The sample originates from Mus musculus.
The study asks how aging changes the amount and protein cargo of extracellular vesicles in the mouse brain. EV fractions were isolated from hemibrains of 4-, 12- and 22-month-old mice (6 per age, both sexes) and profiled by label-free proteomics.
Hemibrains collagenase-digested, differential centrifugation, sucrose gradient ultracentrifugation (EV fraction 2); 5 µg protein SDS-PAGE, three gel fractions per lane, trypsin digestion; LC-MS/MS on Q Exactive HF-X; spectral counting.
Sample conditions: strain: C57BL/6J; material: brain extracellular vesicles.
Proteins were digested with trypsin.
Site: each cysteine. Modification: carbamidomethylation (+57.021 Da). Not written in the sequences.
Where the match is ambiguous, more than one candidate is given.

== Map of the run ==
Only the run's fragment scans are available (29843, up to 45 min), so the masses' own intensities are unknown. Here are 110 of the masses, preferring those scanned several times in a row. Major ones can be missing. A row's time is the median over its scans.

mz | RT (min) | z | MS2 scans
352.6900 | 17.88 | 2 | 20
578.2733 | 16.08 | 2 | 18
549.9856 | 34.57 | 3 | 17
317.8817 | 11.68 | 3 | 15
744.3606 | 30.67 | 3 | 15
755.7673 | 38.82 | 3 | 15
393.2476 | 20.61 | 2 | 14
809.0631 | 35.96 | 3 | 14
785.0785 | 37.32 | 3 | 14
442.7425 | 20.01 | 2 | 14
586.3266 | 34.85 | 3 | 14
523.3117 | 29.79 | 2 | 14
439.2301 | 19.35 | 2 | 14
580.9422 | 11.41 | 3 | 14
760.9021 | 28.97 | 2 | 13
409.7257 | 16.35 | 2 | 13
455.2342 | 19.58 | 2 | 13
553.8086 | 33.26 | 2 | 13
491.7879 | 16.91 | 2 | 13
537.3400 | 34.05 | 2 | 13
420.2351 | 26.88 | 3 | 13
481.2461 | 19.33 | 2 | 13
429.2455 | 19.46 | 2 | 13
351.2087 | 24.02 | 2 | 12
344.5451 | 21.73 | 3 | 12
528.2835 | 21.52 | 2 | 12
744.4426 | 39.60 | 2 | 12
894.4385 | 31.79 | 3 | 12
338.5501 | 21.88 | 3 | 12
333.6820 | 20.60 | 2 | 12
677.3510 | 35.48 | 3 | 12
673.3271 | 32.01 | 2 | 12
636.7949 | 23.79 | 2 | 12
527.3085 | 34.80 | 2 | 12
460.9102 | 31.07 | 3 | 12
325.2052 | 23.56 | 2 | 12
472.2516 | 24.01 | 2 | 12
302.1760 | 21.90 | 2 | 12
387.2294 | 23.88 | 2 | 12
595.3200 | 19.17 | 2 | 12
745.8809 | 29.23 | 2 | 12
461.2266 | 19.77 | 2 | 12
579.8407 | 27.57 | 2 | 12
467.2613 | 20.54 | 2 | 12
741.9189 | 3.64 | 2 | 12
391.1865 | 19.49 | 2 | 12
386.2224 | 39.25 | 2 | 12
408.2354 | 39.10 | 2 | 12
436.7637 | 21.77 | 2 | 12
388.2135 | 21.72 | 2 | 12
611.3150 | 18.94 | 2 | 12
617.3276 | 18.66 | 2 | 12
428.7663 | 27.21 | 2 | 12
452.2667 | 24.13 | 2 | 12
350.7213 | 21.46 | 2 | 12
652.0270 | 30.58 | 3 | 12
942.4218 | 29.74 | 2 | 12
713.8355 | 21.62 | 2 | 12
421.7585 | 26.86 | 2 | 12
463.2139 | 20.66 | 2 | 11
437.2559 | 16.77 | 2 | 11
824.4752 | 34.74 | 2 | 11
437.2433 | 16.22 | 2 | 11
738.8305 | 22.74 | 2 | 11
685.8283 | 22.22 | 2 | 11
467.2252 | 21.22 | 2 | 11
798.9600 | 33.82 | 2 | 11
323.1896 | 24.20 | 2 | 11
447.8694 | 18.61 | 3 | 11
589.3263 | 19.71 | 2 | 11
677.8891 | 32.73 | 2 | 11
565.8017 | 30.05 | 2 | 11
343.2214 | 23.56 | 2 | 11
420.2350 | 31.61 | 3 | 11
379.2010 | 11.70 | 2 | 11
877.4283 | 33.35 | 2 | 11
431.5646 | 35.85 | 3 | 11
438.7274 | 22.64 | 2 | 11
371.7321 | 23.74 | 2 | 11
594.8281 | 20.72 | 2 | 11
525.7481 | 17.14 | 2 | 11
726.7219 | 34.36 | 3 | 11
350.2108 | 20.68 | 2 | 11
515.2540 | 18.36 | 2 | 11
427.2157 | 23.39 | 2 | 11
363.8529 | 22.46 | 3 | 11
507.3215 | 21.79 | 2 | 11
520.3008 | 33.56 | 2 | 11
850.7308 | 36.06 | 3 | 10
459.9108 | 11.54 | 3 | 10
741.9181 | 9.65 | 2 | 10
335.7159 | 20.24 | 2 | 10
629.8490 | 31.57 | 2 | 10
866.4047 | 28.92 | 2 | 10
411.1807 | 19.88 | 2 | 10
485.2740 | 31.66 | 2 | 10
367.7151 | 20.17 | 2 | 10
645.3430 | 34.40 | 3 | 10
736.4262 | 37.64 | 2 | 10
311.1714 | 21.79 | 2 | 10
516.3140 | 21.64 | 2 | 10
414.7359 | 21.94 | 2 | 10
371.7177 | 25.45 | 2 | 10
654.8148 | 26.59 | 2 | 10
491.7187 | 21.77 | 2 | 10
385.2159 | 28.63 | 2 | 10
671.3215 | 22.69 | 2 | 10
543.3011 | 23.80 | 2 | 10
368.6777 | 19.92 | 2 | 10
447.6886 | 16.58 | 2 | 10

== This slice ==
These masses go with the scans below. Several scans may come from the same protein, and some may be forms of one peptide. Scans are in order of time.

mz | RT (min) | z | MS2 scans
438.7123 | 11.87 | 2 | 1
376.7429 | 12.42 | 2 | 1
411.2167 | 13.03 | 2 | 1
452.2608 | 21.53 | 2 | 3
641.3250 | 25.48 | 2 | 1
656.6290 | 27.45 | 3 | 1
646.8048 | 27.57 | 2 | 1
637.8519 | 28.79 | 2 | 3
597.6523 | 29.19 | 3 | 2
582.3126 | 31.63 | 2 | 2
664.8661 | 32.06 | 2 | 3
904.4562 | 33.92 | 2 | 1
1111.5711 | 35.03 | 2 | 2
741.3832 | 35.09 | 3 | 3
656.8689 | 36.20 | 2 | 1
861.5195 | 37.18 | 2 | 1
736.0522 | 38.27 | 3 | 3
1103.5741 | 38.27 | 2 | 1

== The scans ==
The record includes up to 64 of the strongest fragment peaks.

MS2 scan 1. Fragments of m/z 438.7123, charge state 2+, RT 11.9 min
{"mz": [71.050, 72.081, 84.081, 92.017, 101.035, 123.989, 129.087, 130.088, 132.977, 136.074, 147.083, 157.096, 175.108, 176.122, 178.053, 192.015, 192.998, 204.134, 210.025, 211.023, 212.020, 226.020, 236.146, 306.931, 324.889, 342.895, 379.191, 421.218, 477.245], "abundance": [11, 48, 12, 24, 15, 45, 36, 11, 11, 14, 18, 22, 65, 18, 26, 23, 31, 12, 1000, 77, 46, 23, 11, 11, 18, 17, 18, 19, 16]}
Peak annotations: y5 at 477.245 | b2 +VG at 157.096 | imm V at 72.081
Match: VGAGDSSGAR
Match confidence: weak, 60%
Also possible: another sequence or form [weak, 40%]
Protein: Very-long-chain (3R)-3-hydroxyacyl-CoA dehydratase 2 (Hacd2, Q9D3B1), if the peptide is right

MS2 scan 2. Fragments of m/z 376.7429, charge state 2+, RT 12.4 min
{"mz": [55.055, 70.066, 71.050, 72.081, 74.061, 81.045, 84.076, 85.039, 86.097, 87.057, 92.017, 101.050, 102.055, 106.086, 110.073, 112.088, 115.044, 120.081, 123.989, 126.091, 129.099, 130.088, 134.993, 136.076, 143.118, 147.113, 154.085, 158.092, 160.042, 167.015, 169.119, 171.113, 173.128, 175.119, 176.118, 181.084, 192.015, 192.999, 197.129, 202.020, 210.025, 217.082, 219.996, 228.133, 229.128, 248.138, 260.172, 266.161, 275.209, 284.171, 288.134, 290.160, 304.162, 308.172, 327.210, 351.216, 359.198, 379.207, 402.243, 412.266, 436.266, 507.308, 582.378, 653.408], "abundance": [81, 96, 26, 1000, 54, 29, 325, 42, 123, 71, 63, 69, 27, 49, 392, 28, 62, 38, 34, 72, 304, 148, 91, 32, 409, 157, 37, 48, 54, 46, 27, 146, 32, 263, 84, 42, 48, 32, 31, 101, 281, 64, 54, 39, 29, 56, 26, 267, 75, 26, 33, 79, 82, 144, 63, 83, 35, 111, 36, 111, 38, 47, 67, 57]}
Peak annotations: y1 +K at 147.113 | y2 +K at 275.209 | y3 +H at 412.266 | y5 +GI at 582.378 | y6 +A at 653.408 | y6^2 at 327.210 | b2 +VA at 171.113 | b3 +G at 228.133 | y1-NH3 at 130.088 | a2 at 143.118 | int. HK at 266.161 | int. GIH at 308.172 | int. AGIH at 379.207 | int. GIHK at 436.266 | imm V at 72.081 | imm L/I at 86.097 | imm H at 110.073
Match: VAGIHKK
Match confidence: very strong, 98%
Protein: Large ribosomal subunit protein eL13 (Rpl13, P47963)

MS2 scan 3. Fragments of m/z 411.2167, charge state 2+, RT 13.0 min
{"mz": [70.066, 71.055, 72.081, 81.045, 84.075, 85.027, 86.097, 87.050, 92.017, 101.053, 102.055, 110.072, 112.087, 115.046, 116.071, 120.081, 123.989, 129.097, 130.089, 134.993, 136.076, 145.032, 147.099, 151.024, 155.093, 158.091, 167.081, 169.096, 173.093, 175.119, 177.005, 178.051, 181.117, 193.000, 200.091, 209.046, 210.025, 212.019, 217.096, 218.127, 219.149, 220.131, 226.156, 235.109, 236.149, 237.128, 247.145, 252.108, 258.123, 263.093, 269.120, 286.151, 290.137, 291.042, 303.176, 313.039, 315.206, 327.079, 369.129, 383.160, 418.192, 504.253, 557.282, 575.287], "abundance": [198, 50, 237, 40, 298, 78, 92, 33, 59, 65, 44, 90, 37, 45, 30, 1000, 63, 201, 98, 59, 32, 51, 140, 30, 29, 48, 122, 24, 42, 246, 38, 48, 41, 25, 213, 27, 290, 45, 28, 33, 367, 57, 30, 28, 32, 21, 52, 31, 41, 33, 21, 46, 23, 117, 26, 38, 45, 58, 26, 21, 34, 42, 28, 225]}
Peak annotations: y1 +R at 175.119 | y2 +Q at 303.176 | y4 +SN at 504.253 | y5 +A at 575.287 | b2 +FV at 247.145 | y1-NH3 at 158.091 | y2-NH3 at 286.151 | y5-H2O at 557.282 | a2 at 219.149 | imm V at 72.081 | imm R-NH3 at 112.087 | imm F at 120.081
Match: FVASNQR
Match confidence: strong, 95%
Protein: Leukocyte surface antigen CD47 (Cd47, Q61735)

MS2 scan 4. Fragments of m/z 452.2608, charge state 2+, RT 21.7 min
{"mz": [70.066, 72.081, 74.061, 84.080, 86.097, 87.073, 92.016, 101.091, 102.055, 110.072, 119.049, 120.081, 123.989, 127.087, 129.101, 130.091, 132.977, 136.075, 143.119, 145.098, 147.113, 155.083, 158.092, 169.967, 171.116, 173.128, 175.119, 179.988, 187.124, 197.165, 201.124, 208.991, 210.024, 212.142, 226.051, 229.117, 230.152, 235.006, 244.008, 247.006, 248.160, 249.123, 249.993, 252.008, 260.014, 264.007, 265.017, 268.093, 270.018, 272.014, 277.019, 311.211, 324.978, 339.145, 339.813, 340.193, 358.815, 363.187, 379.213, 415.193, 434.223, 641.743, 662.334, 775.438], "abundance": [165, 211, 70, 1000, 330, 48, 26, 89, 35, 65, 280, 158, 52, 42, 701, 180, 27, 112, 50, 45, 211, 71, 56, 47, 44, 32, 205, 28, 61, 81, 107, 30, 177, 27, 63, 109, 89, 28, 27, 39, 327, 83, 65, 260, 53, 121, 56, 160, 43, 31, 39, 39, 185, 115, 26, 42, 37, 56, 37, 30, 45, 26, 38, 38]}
Peak annotations: y1 +K at 147.113 | y2 +T at 248.160 | y3 +D at 363.187 | y4 +A at 434.223 | y6 +DL at 662.334 | b7^2 at 379.213 | y1-H2O at 129.101 | y2-H2O at 230.152 | imm T at 74.061 | imm K-NH3 at 84.080 | imm L/I at 86.097
Match: KLDLADTK
Match confidence: very strong, 99%
Protein: Retinol dehydrogenase 11 (Rdh11, Q9QYF1)

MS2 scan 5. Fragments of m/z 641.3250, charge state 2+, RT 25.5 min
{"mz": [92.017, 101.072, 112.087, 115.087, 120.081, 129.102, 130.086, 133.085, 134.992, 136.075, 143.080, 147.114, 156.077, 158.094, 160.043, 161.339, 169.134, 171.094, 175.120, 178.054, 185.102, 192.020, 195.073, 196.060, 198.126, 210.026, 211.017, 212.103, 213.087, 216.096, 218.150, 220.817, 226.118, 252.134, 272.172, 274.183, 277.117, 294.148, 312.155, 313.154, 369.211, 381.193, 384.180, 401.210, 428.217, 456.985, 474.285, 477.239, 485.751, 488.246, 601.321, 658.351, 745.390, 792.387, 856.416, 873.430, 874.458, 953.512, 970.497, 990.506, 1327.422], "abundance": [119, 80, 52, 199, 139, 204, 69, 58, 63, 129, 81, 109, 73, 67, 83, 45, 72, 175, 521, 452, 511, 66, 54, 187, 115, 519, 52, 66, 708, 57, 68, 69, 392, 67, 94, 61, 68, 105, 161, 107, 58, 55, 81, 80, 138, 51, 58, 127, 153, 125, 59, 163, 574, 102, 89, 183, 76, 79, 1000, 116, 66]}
Peak annotations: y1 +R at 175.120 | y3 +PE at 401.210 | y4 +S at 488.246 | y5 +L at 601.321 | y6 +G at 658.351 | y7 +S at 745.390 | y8 +Q at 873.430 | y9 +P at 970.497 | y9^2 at 485.751 | b2 +DP at 213.087 | b3 +V at 312.155 | y1-NH3 at 158.094 | y8-NH3 at 856.416 | y8-H2O^2 at 428.217 | y9-NH3^2 at 477.239 | b2-H2O at 195.073 | b3-H2O at 294.148 | int. PQ-CO at 198.126 | int. QS at 216.096 | int. PQ at 226.118 | imm Q at 101.072 | imm R-NH3 at 112.087
Match: DPVPQSGLSPER
Match confidence: very strong, 99%
Protein: Probable proton-coupled zinc antiporter SLC30A3 (Slc30a3, P97441)

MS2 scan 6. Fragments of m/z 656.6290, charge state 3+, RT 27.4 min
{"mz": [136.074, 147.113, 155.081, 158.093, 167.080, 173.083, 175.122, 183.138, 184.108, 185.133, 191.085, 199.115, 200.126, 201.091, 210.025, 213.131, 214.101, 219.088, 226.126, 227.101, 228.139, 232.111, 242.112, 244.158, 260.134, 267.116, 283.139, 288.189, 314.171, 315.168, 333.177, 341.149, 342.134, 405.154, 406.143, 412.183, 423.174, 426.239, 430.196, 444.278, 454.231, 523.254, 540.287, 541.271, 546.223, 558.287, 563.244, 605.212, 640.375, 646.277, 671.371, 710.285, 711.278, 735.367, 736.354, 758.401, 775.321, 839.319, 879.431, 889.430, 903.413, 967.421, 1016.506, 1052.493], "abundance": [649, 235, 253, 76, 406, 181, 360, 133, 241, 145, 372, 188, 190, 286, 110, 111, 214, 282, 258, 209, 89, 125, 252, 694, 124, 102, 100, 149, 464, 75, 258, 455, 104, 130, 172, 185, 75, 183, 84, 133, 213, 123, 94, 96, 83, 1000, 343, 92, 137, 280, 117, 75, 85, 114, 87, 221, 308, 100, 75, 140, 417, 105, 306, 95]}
Peak annotations: y1 +R at 175.122 | y4 +PMC at 563.244 | y5 +M(+15.99) at 710.285 | y6 +E at 839.319 | y7 +K at 967.421 | y1-NH3 at 158.093 | y4-NH3 at 546.223 | y6-CH4SO at 775.321 | y8-CH4SO at 1016.506 | b2-CH4SO at 155.081 | a2 at 191.085
Match: M(+15.99)ATDPENIIKEM(+15.99)PMCR
Match confidence: strong, 90%
Protein: Synaptophysin (Syp, Q62277)
Further peaks fit a co-eluting peptide: QMYMSLPQGEK [z=2] - y1 at 147.113 | y3 at 333.177 | b3 at 423.174 | y5 at 558.287 | y6 at 671.371

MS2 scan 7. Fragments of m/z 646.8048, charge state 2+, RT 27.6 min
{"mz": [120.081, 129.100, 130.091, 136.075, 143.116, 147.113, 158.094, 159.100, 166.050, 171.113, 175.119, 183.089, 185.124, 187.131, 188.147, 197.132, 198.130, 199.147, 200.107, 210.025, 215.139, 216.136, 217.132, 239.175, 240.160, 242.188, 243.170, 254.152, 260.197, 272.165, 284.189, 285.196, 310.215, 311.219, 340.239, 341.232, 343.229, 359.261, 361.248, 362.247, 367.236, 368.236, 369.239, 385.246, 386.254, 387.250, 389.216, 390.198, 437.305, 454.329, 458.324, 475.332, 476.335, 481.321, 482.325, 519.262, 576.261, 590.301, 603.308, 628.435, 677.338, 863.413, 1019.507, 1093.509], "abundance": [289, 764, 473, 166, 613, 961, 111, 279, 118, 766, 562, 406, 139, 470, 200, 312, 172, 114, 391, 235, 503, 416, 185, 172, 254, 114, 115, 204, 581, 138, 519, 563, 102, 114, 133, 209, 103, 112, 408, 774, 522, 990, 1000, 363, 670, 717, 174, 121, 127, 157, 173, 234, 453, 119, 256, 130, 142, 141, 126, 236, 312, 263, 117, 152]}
Peak annotations: y1 +R at 175.119 | y4 +GTW at 519.262 | y5 +A at 590.301 | y6 +S at 677.338 | y7 +W at 863.413 | y9 +TE at 1093.509 | b2 +AQ at 200.107 | y1-NH3 at 158.094
Match: AQTEWSAGTWR
Match confidence: strong, 90%
Protein: Secretory carrier-associated membrane protein 4 (Scamp4, Q9JKV5)

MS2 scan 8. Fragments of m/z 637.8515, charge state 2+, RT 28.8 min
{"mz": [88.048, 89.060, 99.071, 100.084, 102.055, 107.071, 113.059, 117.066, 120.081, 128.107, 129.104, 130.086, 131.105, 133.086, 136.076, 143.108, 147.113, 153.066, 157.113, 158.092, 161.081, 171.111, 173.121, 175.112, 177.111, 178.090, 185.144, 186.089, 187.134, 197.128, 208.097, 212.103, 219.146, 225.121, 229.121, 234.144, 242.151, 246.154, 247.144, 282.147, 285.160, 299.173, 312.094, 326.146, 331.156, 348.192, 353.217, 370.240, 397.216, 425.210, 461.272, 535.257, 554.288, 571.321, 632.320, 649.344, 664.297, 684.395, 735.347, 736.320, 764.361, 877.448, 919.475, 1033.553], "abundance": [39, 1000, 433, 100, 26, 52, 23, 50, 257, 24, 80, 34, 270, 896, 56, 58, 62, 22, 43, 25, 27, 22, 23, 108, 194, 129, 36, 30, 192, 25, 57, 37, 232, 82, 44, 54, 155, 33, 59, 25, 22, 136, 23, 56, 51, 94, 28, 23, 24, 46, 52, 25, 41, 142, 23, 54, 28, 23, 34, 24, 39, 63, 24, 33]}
Peak annotations: y1 +K at 147.113 | y2 +S at 234.144 | y3 +N at 348.192 | y4 +L at 461.272 | y6 +ST at 649.344 | y8 +LD at 877.448 | y10 +GV at 1033.553 | b2 +LQ at 242.151 | b3 +G at 299.173 | y1-H2O at 129.104 | y1-NH3 at 130.086 | y3-NH3 at 331.156 | y6-NH3 at 632.320 | b2-NH3 at 225.121 | b3-NH3 at 282.147
Match: LQGVLDSTLNSK
Match confidence: strong, 90%
Protein: Calcium-dependent secretion activator 1 (Cadps, Q80TJ1)

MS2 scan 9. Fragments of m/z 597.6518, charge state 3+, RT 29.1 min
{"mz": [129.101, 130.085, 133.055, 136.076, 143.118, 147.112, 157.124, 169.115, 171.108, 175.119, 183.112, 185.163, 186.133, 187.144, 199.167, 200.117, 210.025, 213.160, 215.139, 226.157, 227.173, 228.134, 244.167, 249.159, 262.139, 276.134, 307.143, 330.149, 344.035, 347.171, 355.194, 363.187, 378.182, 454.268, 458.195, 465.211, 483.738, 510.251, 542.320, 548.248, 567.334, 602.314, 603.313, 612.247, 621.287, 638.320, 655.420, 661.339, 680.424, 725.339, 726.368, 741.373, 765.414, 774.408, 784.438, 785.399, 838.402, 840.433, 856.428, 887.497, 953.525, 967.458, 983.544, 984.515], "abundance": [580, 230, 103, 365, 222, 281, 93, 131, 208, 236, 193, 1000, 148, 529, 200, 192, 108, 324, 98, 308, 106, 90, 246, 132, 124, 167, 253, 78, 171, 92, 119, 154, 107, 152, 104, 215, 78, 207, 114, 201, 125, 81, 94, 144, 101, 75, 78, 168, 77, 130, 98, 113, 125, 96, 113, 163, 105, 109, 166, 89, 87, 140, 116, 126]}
Peak annotations: y1 +K at 147.112 | y2 +C at 307.143 | y3 +A at 378.182 | y4 +S at 465.211 | y5 +M(+15.99) at 612.247 | y6 +L at 725.339 | y7 +L at 838.402 | b7 at 741.373 | b8 +V at 840.433 | b9 +L at 953.525 | y1-H2O at 129.101 | y1-NH3 at 130.085 | y5-CH4SO at 548.248 | y8-CH4SO at 887.497 | a2 at 143.118 | a3 at 244.167 | int. PKE at 355.194 | int. PKEV at 454.268
Match: VATDPKEVLLLM(+15.99)SACK
Match confidence: very strong, 99%
Protein: Synaptoporin (Synpr, Q8BGN8)

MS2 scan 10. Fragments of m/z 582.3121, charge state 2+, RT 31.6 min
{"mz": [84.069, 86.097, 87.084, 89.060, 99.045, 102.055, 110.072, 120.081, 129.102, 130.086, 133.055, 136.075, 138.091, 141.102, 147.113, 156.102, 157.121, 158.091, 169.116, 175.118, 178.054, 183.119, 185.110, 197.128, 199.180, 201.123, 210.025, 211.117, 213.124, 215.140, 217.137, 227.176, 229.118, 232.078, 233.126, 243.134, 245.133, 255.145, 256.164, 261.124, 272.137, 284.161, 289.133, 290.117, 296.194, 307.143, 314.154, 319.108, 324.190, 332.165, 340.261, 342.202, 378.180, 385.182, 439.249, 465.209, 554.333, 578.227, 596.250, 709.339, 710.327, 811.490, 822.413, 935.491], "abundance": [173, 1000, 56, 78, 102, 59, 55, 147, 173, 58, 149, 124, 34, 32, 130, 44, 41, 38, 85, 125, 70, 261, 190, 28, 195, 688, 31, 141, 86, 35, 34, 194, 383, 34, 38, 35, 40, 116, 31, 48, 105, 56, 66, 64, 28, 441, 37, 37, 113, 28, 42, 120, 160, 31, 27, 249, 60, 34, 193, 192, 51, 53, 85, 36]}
Compared with scan 9, this peptide measures about 627.32 Da lighter. Recurring here: scan 9's y1, y2, y3 and y4.
Peak annotations: y1 +K at 147.113 | y2 +C at 307.143 | y3 +A at 378.180 | y4 +S at 465.209 | y5 +M at 596.250 | y6 +L at 709.339 | y7 +L at 822.413 | y8 +L at 935.491 | b2 +EV at 229.118 | b3 +L at 342.202 | y1-H2O at 129.102 | y1-NH3 at 130.086 | y2-H2O at 289.133 | y2-NH3 at 290.117 | b3-H2O at 324.190 | a1 at 102.055 | a2 at 201.123 | int. LL-CO at 199.180 | int. LM-CO at 217.137 | int. LL at 227.176 | int. LM at 245.133 | int. LMS-H2O at 314.154 | int. SAC at 319.108 | int. LMS at 332.165 | int. LLL at 340.261 | imm L/I at 86.097
Match: EVLLLMSACK
Match confidence: very strong, 99%
Protein: Synaptoporin (Synpr, Q8BGN8)

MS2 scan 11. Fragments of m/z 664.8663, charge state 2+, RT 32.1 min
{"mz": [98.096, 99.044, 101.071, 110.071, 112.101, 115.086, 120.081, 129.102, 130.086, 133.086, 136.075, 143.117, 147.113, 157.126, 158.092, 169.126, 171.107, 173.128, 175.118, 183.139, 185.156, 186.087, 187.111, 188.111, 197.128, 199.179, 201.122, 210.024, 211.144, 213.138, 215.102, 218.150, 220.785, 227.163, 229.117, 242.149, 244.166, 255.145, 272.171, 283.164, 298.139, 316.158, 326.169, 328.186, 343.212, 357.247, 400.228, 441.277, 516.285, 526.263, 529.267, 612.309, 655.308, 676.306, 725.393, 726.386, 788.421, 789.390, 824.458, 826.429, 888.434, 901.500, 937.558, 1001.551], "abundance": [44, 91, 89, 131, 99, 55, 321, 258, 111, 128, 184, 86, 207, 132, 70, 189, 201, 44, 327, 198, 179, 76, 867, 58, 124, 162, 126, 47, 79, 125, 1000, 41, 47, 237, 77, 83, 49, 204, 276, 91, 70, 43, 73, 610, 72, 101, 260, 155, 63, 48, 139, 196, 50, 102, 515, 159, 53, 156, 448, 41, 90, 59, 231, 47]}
Peak annotations: y1 +R at 175.118 | y2 +P at 272.171 | y3 +A at 343.212 | y4 +G at 400.228 | y5 +E at 529.267 | y6 +M(+15.99) at 676.306 | y7 +L at 789.390 | y9 +LV at 1001.551 | b2 +DV at 215.102 | b3 +L at 328.186 | y1-NH3 at 158.092 | y2-NH3 at 255.145 | y6-CH4SO at 612.309 | y7-CH4SO at 725.393 | y8-CH4SO at 824.458 | a2 at 187.111
Match: DVLLVLM(+15.99)EGAPR
Match confidence: very strong, 99%
Protein: Probable proton-coupled zinc antiporter SLC30A3 (Slc30a3, P97441)

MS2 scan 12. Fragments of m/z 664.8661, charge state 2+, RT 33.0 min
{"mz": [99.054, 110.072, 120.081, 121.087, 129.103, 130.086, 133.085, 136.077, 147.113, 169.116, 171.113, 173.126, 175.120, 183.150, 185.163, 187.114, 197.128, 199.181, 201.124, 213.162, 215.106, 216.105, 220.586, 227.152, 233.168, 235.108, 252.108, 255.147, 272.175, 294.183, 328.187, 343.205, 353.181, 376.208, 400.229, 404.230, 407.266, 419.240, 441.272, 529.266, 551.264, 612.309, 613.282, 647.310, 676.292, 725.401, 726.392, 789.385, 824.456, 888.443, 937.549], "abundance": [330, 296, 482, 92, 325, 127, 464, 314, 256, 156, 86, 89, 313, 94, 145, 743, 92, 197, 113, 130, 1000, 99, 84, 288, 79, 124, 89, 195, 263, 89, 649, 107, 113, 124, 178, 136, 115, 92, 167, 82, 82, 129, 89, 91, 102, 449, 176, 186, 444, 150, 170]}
The same precursor as scan 11. The peaks in common include that scan's b2, b3, y1, y2, y3, y4, y5 and y7.
Peak annotations: y1 +R at 175.120 | y2 +P at 272.175 | y3 +A at 343.205 | y4 +G at 400.229 | y5 +E at 529.266 | y7 +LM(+15.99) at 789.385 | b2 +DV at 215.106 | b3 +L at 328.187 | b4 +L at 441.272 | y2-NH3 at 255.147 | y6-CH4SO at 612.309 | y9-CH4SO at 937.549
Match: DVLLVLM(+15.99)EGAPR
Match confidence: very strong, 99%
Protein: Probable proton-coupled zinc antiporter SLC30A3 (Slc30a3, P97441)

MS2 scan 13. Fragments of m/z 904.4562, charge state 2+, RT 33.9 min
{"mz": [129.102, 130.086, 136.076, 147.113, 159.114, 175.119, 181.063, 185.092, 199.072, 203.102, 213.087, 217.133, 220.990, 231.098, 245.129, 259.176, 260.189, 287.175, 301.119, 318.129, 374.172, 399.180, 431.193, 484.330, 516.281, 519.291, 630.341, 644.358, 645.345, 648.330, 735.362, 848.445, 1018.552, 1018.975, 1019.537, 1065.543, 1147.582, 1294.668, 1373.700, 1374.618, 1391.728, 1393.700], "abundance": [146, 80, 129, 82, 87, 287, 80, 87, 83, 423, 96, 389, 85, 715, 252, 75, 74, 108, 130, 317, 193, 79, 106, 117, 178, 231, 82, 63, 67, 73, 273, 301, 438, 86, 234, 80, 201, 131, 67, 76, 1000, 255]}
Peak annotations: y1 +R at 175.119 | y5 at 519.291 | y6 +E at 648.330 | y7 +S at 735.362 | y8 +L at 848.445 | y10 +GL at 1018.552 | y11 +E at 1147.582 | y12 +F at 1294.668 | y13 +P at 1391.728 | b2 +TE at 231.098 | b3 +S at 318.129 | y13-H2O at 1373.700 | b2-H2O at 213.087 | b4-H2O at 399.180 | a2 at 203.102 | int. PF-CO at 217.133 | int. PF at 245.129 | int. PFE at 374.172 | int. PFEG at 431.193
Match: TESVPFEGLLSEGSSIR
Match confidence: very strong, 99%
Protein: Seizure 6-like protein (Sez6l, Q6P1D5)

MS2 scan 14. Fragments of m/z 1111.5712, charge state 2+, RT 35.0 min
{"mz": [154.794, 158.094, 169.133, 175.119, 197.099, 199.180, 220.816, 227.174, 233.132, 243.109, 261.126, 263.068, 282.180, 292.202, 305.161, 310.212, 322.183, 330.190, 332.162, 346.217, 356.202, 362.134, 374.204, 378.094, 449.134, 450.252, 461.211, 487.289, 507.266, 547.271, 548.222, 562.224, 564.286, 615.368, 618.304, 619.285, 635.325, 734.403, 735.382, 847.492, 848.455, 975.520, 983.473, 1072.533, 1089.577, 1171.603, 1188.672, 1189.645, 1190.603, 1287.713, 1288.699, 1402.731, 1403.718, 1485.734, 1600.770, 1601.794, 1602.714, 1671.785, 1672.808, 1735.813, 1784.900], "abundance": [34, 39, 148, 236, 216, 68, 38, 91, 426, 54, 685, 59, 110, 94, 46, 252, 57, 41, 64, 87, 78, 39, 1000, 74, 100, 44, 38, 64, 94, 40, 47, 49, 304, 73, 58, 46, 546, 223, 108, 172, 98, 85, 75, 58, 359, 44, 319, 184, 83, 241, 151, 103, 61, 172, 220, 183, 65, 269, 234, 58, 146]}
Peak annotations: y1 +R at 175.119 | y2 +F at 322.183 | y3 +Q at 450.252 | y4 +G at 507.266 | y5 +G at 564.286 | y6 +A at 635.325 | y7 +V at 734.403 | y8 +L at 847.492 | y9 +Q at 975.520 | y10 +N at 1089.577 | y12 +VV at 1287.713 | y13 +D at 1402.731 | y16 +ADM(+15.99) at 1735.813 | b2 +M(+15.99)L at 261.126 | b3 +L at 374.204 | b4 +L at 487.289 | y1-NH3 at 158.094 | y2-NH3 at 305.161 | y5-NH3 at 547.271 | y6-NH3 at 618.304 | y10-NH3 at 1072.533 | y11-NH3 at 1171.603 | b3-CH4SO at 310.212 | b3-H2O at 356.202 | a2 at 233.132 | a3 at 346.217 | int. LL-CO at 199.180 | int. LL at 227.174 | int. NQ at 243.109 | int. DM(+15.99) at 263.068 | int. M(+15.99)DV at 362.134 | int. DM(+15.99)D at 378.094 | int. ADM(+15.99)D at 449.134
Match: M(+15.99)LLLADM(+15.99)DVVNQLVAGGQFR
Match confidence: very strong, 99%
Protein: Synaptophysin (Syp, Q62277)

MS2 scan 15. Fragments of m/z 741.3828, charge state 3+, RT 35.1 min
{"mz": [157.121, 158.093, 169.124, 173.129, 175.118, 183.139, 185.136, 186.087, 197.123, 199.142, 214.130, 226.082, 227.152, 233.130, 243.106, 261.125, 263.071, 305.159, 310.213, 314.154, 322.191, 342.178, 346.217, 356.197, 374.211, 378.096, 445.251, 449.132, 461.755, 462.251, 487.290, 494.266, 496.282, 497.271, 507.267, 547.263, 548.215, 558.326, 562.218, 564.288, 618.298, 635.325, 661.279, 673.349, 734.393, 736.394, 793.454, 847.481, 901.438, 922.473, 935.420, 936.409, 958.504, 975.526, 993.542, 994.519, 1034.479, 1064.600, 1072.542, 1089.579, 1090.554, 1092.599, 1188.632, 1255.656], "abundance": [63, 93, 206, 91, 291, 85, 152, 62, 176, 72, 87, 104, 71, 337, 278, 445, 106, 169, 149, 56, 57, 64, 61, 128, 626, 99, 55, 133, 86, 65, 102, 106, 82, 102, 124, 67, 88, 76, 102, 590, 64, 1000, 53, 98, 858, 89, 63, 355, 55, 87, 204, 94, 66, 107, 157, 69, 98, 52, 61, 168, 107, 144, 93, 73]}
Same neutral mass as scan 14, at another charge and at about the same time. Recurring here: that scan's y2, y4, y5, y6, y7, y8, y9 and y10.
Peak annotations: y1 +R at 175.118 | y2 +F at 322.191 | y4 +GQ at 507.267 | y5 +G at 564.288 | y6 +A at 635.325 | y7 +V at 734.393 | y8 +L at 847.481 | y9 +Q at 975.526 | y10 +N at 1089.579 | y11 +V at 1188.632 | b2 +M(+15.99)L at 261.125 | b3 +L at 374.211 | b4 +L at 487.290 | b5 +A at 558.326 | b6 +D at 673.349 | b8 +M(+15.99)D at 935.420 | b9 +V at 1034.479 | y1-NH3 at 158.093 | y2-NH3 at 305.159 | y5-NH3 at 547.263 | y6-NH3 at 618.298 | y9-NH3 at 958.504 | y10-NH3 at 1072.542 | b3-CH4SO at 310.213 | b3-H2O at 356.197 | a2 at 233.130 | a3 at 346.217 | int. GQ at 186.087 | int. VV at 199.142 | int. NQ at 243.106 | int. DM(+15.99) at 263.071 | int. VNQ at 342.178 | int. DM(+15.99)D at 378.096 | int. ADM(+15.99)D at 449.132
Match: M(+15.99)LLLADM(+15.99)DVVNQLVAGGQFR
Match confidence: very strong, 99%
Protein: Synaptophysin (Syp, Q62277)

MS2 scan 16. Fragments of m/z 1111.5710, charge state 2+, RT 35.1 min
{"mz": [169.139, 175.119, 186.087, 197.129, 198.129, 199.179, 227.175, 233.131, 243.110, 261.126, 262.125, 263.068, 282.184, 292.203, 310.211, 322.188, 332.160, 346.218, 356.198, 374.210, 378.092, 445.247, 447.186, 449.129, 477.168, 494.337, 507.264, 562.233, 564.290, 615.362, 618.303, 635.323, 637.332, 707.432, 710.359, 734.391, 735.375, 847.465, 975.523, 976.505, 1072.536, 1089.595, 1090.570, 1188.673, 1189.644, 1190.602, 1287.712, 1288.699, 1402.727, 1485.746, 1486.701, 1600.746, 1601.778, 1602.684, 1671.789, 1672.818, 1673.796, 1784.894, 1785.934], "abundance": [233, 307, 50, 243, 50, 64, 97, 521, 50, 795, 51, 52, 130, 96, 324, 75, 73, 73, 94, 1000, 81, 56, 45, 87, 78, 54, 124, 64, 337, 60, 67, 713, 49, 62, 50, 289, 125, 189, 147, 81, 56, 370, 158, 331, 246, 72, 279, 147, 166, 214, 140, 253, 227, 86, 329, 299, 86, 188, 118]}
Same precursor as scan 14 and at about the same time. The peaks in common include that scan's y4, y5, y6, y7, y9, y10, y12 and y13.
Peak annotations: y1 +R at 175.119 | y2 +F at 322.188 | y4 +GQ at 507.264 | y5 +G at 564.290 | y6 +A at 635.323 | y7 +V at 734.391 | y8 +L at 847.465 | y9 +Q at 975.523 | y10 +N at 1089.595 | y12 +VV at 1287.712 | y13 +D at 1402.727 | b2 +M(+15.99)L at 261.126 | b3 +L at 374.210 | y6-NH3 at 618.303 | y10-NH3 at 1072.536 | b2-CH4SO at 197.129 | b3-CH4SO at 310.211 | b3-H2O at 356.198 | a2 at 233.131 | a3 at 346.218 | int. GQ at 186.087 | int. LL-CO at 199.179 | int. LL at 227.175 | int. DM(+15.99) at 263.068 | int. LADM(+15.99) at 447.186 | int. ADM(+15.99)D at 449.129
Match: M(+15.99)LLLADM(+15.99)DVVNQLVAGGQFR
Match confidence: very strong, 99%
Protein: Synaptophysin (Syp, Q62277)

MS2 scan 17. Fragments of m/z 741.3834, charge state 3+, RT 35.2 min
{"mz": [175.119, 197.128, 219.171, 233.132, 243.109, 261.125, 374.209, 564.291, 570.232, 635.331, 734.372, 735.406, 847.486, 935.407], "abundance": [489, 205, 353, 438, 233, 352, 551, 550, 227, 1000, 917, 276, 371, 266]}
The same neutral mass as scan 14, at another charge and at about the same time. Recurring here: that scan's b2, b3, y1, y5, y6 and y8.
Peak annotations: y1 +R at 175.119 | y5 at 564.291 | y6 +A at 635.331 | y8 +LV at 847.486 | b2 +M(+15.99)L at 261.125 | b3 +L at 374.209 | b8 at 935.407 | b2-CH4SO at 197.128 | a2 at 233.132 | int. NQ at 243.109
Match: M(+15.99)LLLADM(+15.99)DVVNQLVAGGQFR
Match confidence: strong, 90%
Protein: Synaptophysin (Syp, Q62277)

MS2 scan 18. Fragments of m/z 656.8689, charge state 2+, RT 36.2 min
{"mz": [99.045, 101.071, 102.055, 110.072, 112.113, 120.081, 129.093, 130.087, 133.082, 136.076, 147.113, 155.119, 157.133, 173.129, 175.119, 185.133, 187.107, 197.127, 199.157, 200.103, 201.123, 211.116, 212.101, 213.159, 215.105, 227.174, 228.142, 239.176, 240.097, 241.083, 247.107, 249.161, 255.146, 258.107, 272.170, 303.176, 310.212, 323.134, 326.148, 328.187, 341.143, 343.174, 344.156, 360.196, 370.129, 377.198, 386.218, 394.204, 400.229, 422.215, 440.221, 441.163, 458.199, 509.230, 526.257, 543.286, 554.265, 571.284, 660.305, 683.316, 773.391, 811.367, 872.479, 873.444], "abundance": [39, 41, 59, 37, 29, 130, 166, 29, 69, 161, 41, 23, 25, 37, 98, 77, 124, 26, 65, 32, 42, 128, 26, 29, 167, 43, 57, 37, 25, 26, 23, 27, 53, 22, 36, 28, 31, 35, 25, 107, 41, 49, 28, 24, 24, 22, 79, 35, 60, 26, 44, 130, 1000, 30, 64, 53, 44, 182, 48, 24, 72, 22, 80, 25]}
Relative to scan 12, this peptide measures about 15.99 Da lighter. Shared peaks include scan 12's b2, b3, y1, y2 and y4. Shifted by that mass: scan 12's y7 to 773.391.
Peak annotations: y1 +R at 175.119 | y2 +P at 272.170 | y4 +GA at 400.229 | y6 +ME at 660.305 | y7 +L at 773.391 | y8 +V at 872.479 | b2 +DV at 215.105 | b3 +L at 328.187 | y2-NH3 at 255.146 | a2 at 187.107 | imm E at 102.055
Match: DVLLVLMEGAPR
Match confidence: very strong, 99%
Protein: Probable proton-coupled zinc antiporter SLC30A3 (Slc30a3, P97441)

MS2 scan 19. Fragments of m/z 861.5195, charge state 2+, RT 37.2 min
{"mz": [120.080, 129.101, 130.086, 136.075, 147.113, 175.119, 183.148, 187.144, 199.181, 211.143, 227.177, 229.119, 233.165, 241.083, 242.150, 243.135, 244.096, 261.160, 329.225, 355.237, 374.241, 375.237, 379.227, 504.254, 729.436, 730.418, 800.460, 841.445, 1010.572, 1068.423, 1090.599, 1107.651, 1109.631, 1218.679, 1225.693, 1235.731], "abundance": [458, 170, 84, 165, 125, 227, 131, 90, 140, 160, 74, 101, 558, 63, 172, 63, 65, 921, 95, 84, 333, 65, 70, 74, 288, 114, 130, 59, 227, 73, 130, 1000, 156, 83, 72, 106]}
Peak annotations: y1 +R at 175.119 | y3 +SL at 375.237 | y7 at 729.436 | y8 +A at 800.460 | y11 +PPL at 1107.651 | y12 +Q at 1235.731 | b2 +LF at 261.160 | b3 +L at 374.241 | y12-NH3 at 1218.679 | a2 at 233.165 | int. PL-CO at 183.148 | int. LL-CO at 199.181 | int. PL at 211.143 | int. LL at 227.177 | int. LQ at 242.150 | int. LLQ at 355.237 | imm F at 120.080
Match: LFLLQPPLAPSGLSLR
Match confidence: very strong, 99%
Protein: Rhomboid domain-containing protein 2 (Rhbdd2, Q8VEK2)

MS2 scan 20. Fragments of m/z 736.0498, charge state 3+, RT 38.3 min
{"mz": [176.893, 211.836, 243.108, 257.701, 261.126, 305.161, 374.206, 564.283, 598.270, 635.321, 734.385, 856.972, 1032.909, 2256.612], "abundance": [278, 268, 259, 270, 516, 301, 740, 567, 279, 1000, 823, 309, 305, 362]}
Compared with scan 15, this peptide measures about 16.00 Da lighter. The peaks in common include scan 15's b2, b3, y5, y6 and y7.
Peak annotations: y5 at 564.283 | y6 +A at 635.321 | y7 +V at 734.385 | b2 +M(+15.99)L at 261.126 | b3 +L at 374.206 | y2-NH3 at 305.161 | int. NQ at 243.108
Match: M(+15.99)LLLADMDVVNQLVAGGQFR
Match confidence: strong, 90%
Protein: Synaptophysin (Syp, Q62277)

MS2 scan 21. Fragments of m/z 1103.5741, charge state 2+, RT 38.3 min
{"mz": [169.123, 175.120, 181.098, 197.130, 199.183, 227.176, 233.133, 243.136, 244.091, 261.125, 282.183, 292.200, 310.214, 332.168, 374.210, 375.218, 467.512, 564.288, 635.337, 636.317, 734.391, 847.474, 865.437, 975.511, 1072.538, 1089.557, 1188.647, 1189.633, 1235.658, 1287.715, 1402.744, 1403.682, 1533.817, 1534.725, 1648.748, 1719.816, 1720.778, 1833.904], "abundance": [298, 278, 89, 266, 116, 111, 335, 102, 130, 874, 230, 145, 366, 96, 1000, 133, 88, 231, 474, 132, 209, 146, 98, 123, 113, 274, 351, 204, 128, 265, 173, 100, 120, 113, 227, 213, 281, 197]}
Same neutral mass as scan 20, at another charge and at about the same time. The peaks in common include that scan's b2, b3, y5 and y7.
Peak annotations: y1 +R at 175.120 | y5 at 564.288 | y7 +VA at 734.391 | y8 +L at 847.474 | y11 +VNQ at 1188.647 | y12 +V at 1287.715 | y13 +D at 1402.744 | b2 +M(+15.99)L at 261.125 | b3 +L at 374.210 | y10-NH3 at 1072.538 | b2-CH4SO at 197.130 | b3-CH4SO at 310.214 | a2 at 233.133 | int. LL at 227.176
Match: M(+15.99)LLLADMDVVNQLVAGGQFR
Match confidence: very strong, 99%
Protein: Synaptophysin (Syp, Q62277)

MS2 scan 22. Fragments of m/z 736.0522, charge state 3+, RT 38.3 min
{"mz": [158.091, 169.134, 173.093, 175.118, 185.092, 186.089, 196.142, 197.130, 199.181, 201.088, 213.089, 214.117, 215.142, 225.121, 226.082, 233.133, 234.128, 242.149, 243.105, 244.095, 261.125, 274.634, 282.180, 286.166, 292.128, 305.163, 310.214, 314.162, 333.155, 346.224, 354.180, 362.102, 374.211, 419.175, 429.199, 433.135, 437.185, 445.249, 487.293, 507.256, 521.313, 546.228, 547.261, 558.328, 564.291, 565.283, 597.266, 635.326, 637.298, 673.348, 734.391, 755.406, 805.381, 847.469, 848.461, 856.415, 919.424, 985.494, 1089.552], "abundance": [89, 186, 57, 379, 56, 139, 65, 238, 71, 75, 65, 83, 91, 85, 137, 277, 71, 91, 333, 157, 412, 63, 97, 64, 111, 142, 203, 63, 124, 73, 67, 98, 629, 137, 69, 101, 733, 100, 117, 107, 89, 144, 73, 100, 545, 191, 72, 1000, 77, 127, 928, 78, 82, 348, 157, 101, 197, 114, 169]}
The same neutral mass as scan 21, in a different charge state and at about the same time. The peaks in common include that scan's b2, b3, y1, y5, y7 and y8.
Peak annotations: y1 +R at 175.118 | y5 at 564.291 | y6 +A at 635.326 | y7 +V at 734.391 | y8 +L at 847.469 | b2 +M(+15.99)L at 261.125 | b3 +L at 374.211 | b4 +L at 487.293 | b5 +A at 558.328 | b6 +D at 673.348 | b8 +MD at 919.424 | y1-NH3 at 158.091 | y2-NH3 at 305.163 | y5-NH3 at 547.261 | b2-CH4SO at 197.130 | a2 at 233.133 | int. GQ at 186.089 | int. VN at 214.117 | int. QL at 242.149 | int. GQF at 333.155 | int. DMD at 362.102 | int. ADMD at 433.135
Match: M(+15.99)LLLADMDVVNQLVAGGQFR
Match confidence: very strong, 99%
Protein: Synaptophysin (Syp, Q62277)

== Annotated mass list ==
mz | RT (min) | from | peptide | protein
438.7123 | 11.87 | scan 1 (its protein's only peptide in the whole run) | VGAGDSSGAR (uncertain) | Hacd2, if the peptide is right (rests on one peptide)
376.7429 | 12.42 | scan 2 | VAGIHKK | Rpl13
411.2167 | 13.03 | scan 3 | FVASNQR | Cd47
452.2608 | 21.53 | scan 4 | KLDLADTK | Rdh11
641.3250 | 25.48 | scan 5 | DPVPQSGLSPER | Slc30a3
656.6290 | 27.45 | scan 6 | M(+15.99)ATDPENIIKEM(+15.99)PMCR | Syp
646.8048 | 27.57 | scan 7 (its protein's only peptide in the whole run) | AQTEWSAGTWR | Scamp4 (rests on one peptide)
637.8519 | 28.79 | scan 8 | LQGVLDSTLNSK | Cadps
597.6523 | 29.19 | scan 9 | VATDPKEVLLLM(+15.99)SACK | Synpr
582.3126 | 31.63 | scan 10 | EVLLLMSACK | Synpr
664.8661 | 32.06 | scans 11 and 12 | DVLLVLM(+15.99)EGAPR | Slc30a3
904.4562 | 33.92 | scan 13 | TESVPFEGLLSEGSSIR | Sez6l
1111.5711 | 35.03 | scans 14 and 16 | M(+15.99)LLLADM(+15.99)DVVNQLVAGGQFR | Syp
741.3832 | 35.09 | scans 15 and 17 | M(+15.99)LLLADM(+15.99)DVVNQLVAGGQFR | Syp
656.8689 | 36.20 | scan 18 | DVLLVLMEGAPR | Slc30a3
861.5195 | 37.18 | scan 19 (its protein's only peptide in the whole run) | LFLLQPPLAPSGLSLR | Rhbdd2 (rests on one peptide)
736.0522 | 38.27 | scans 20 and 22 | M(+15.99)LLLADMDVVNQLVAGGQFR | Syp
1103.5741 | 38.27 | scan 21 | M(+15.99)LLLADMDVVNQLVAGGQFR | Syp

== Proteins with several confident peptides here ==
- Scans 5, 11, 12 and 18: 2 peptides of Probable proton-coupled zinc antiporter SLC30A3 (Slc30a3, P97441). These scans cover residues 58-69 and 287-298 of its 388 residues.
- Scans 6, 14, 15, 16, 17, 20, 21 and 22: 2 peptides of Synaptophysin (Syp, Q62277). These scans cover residues 1-20 and 170-185 of its 314 residues.
- Scans 9 and 10: 2 peptides of Synaptoporin (Synpr, Q8BGN8). These scans cover residues 144-159 of its 265 residues.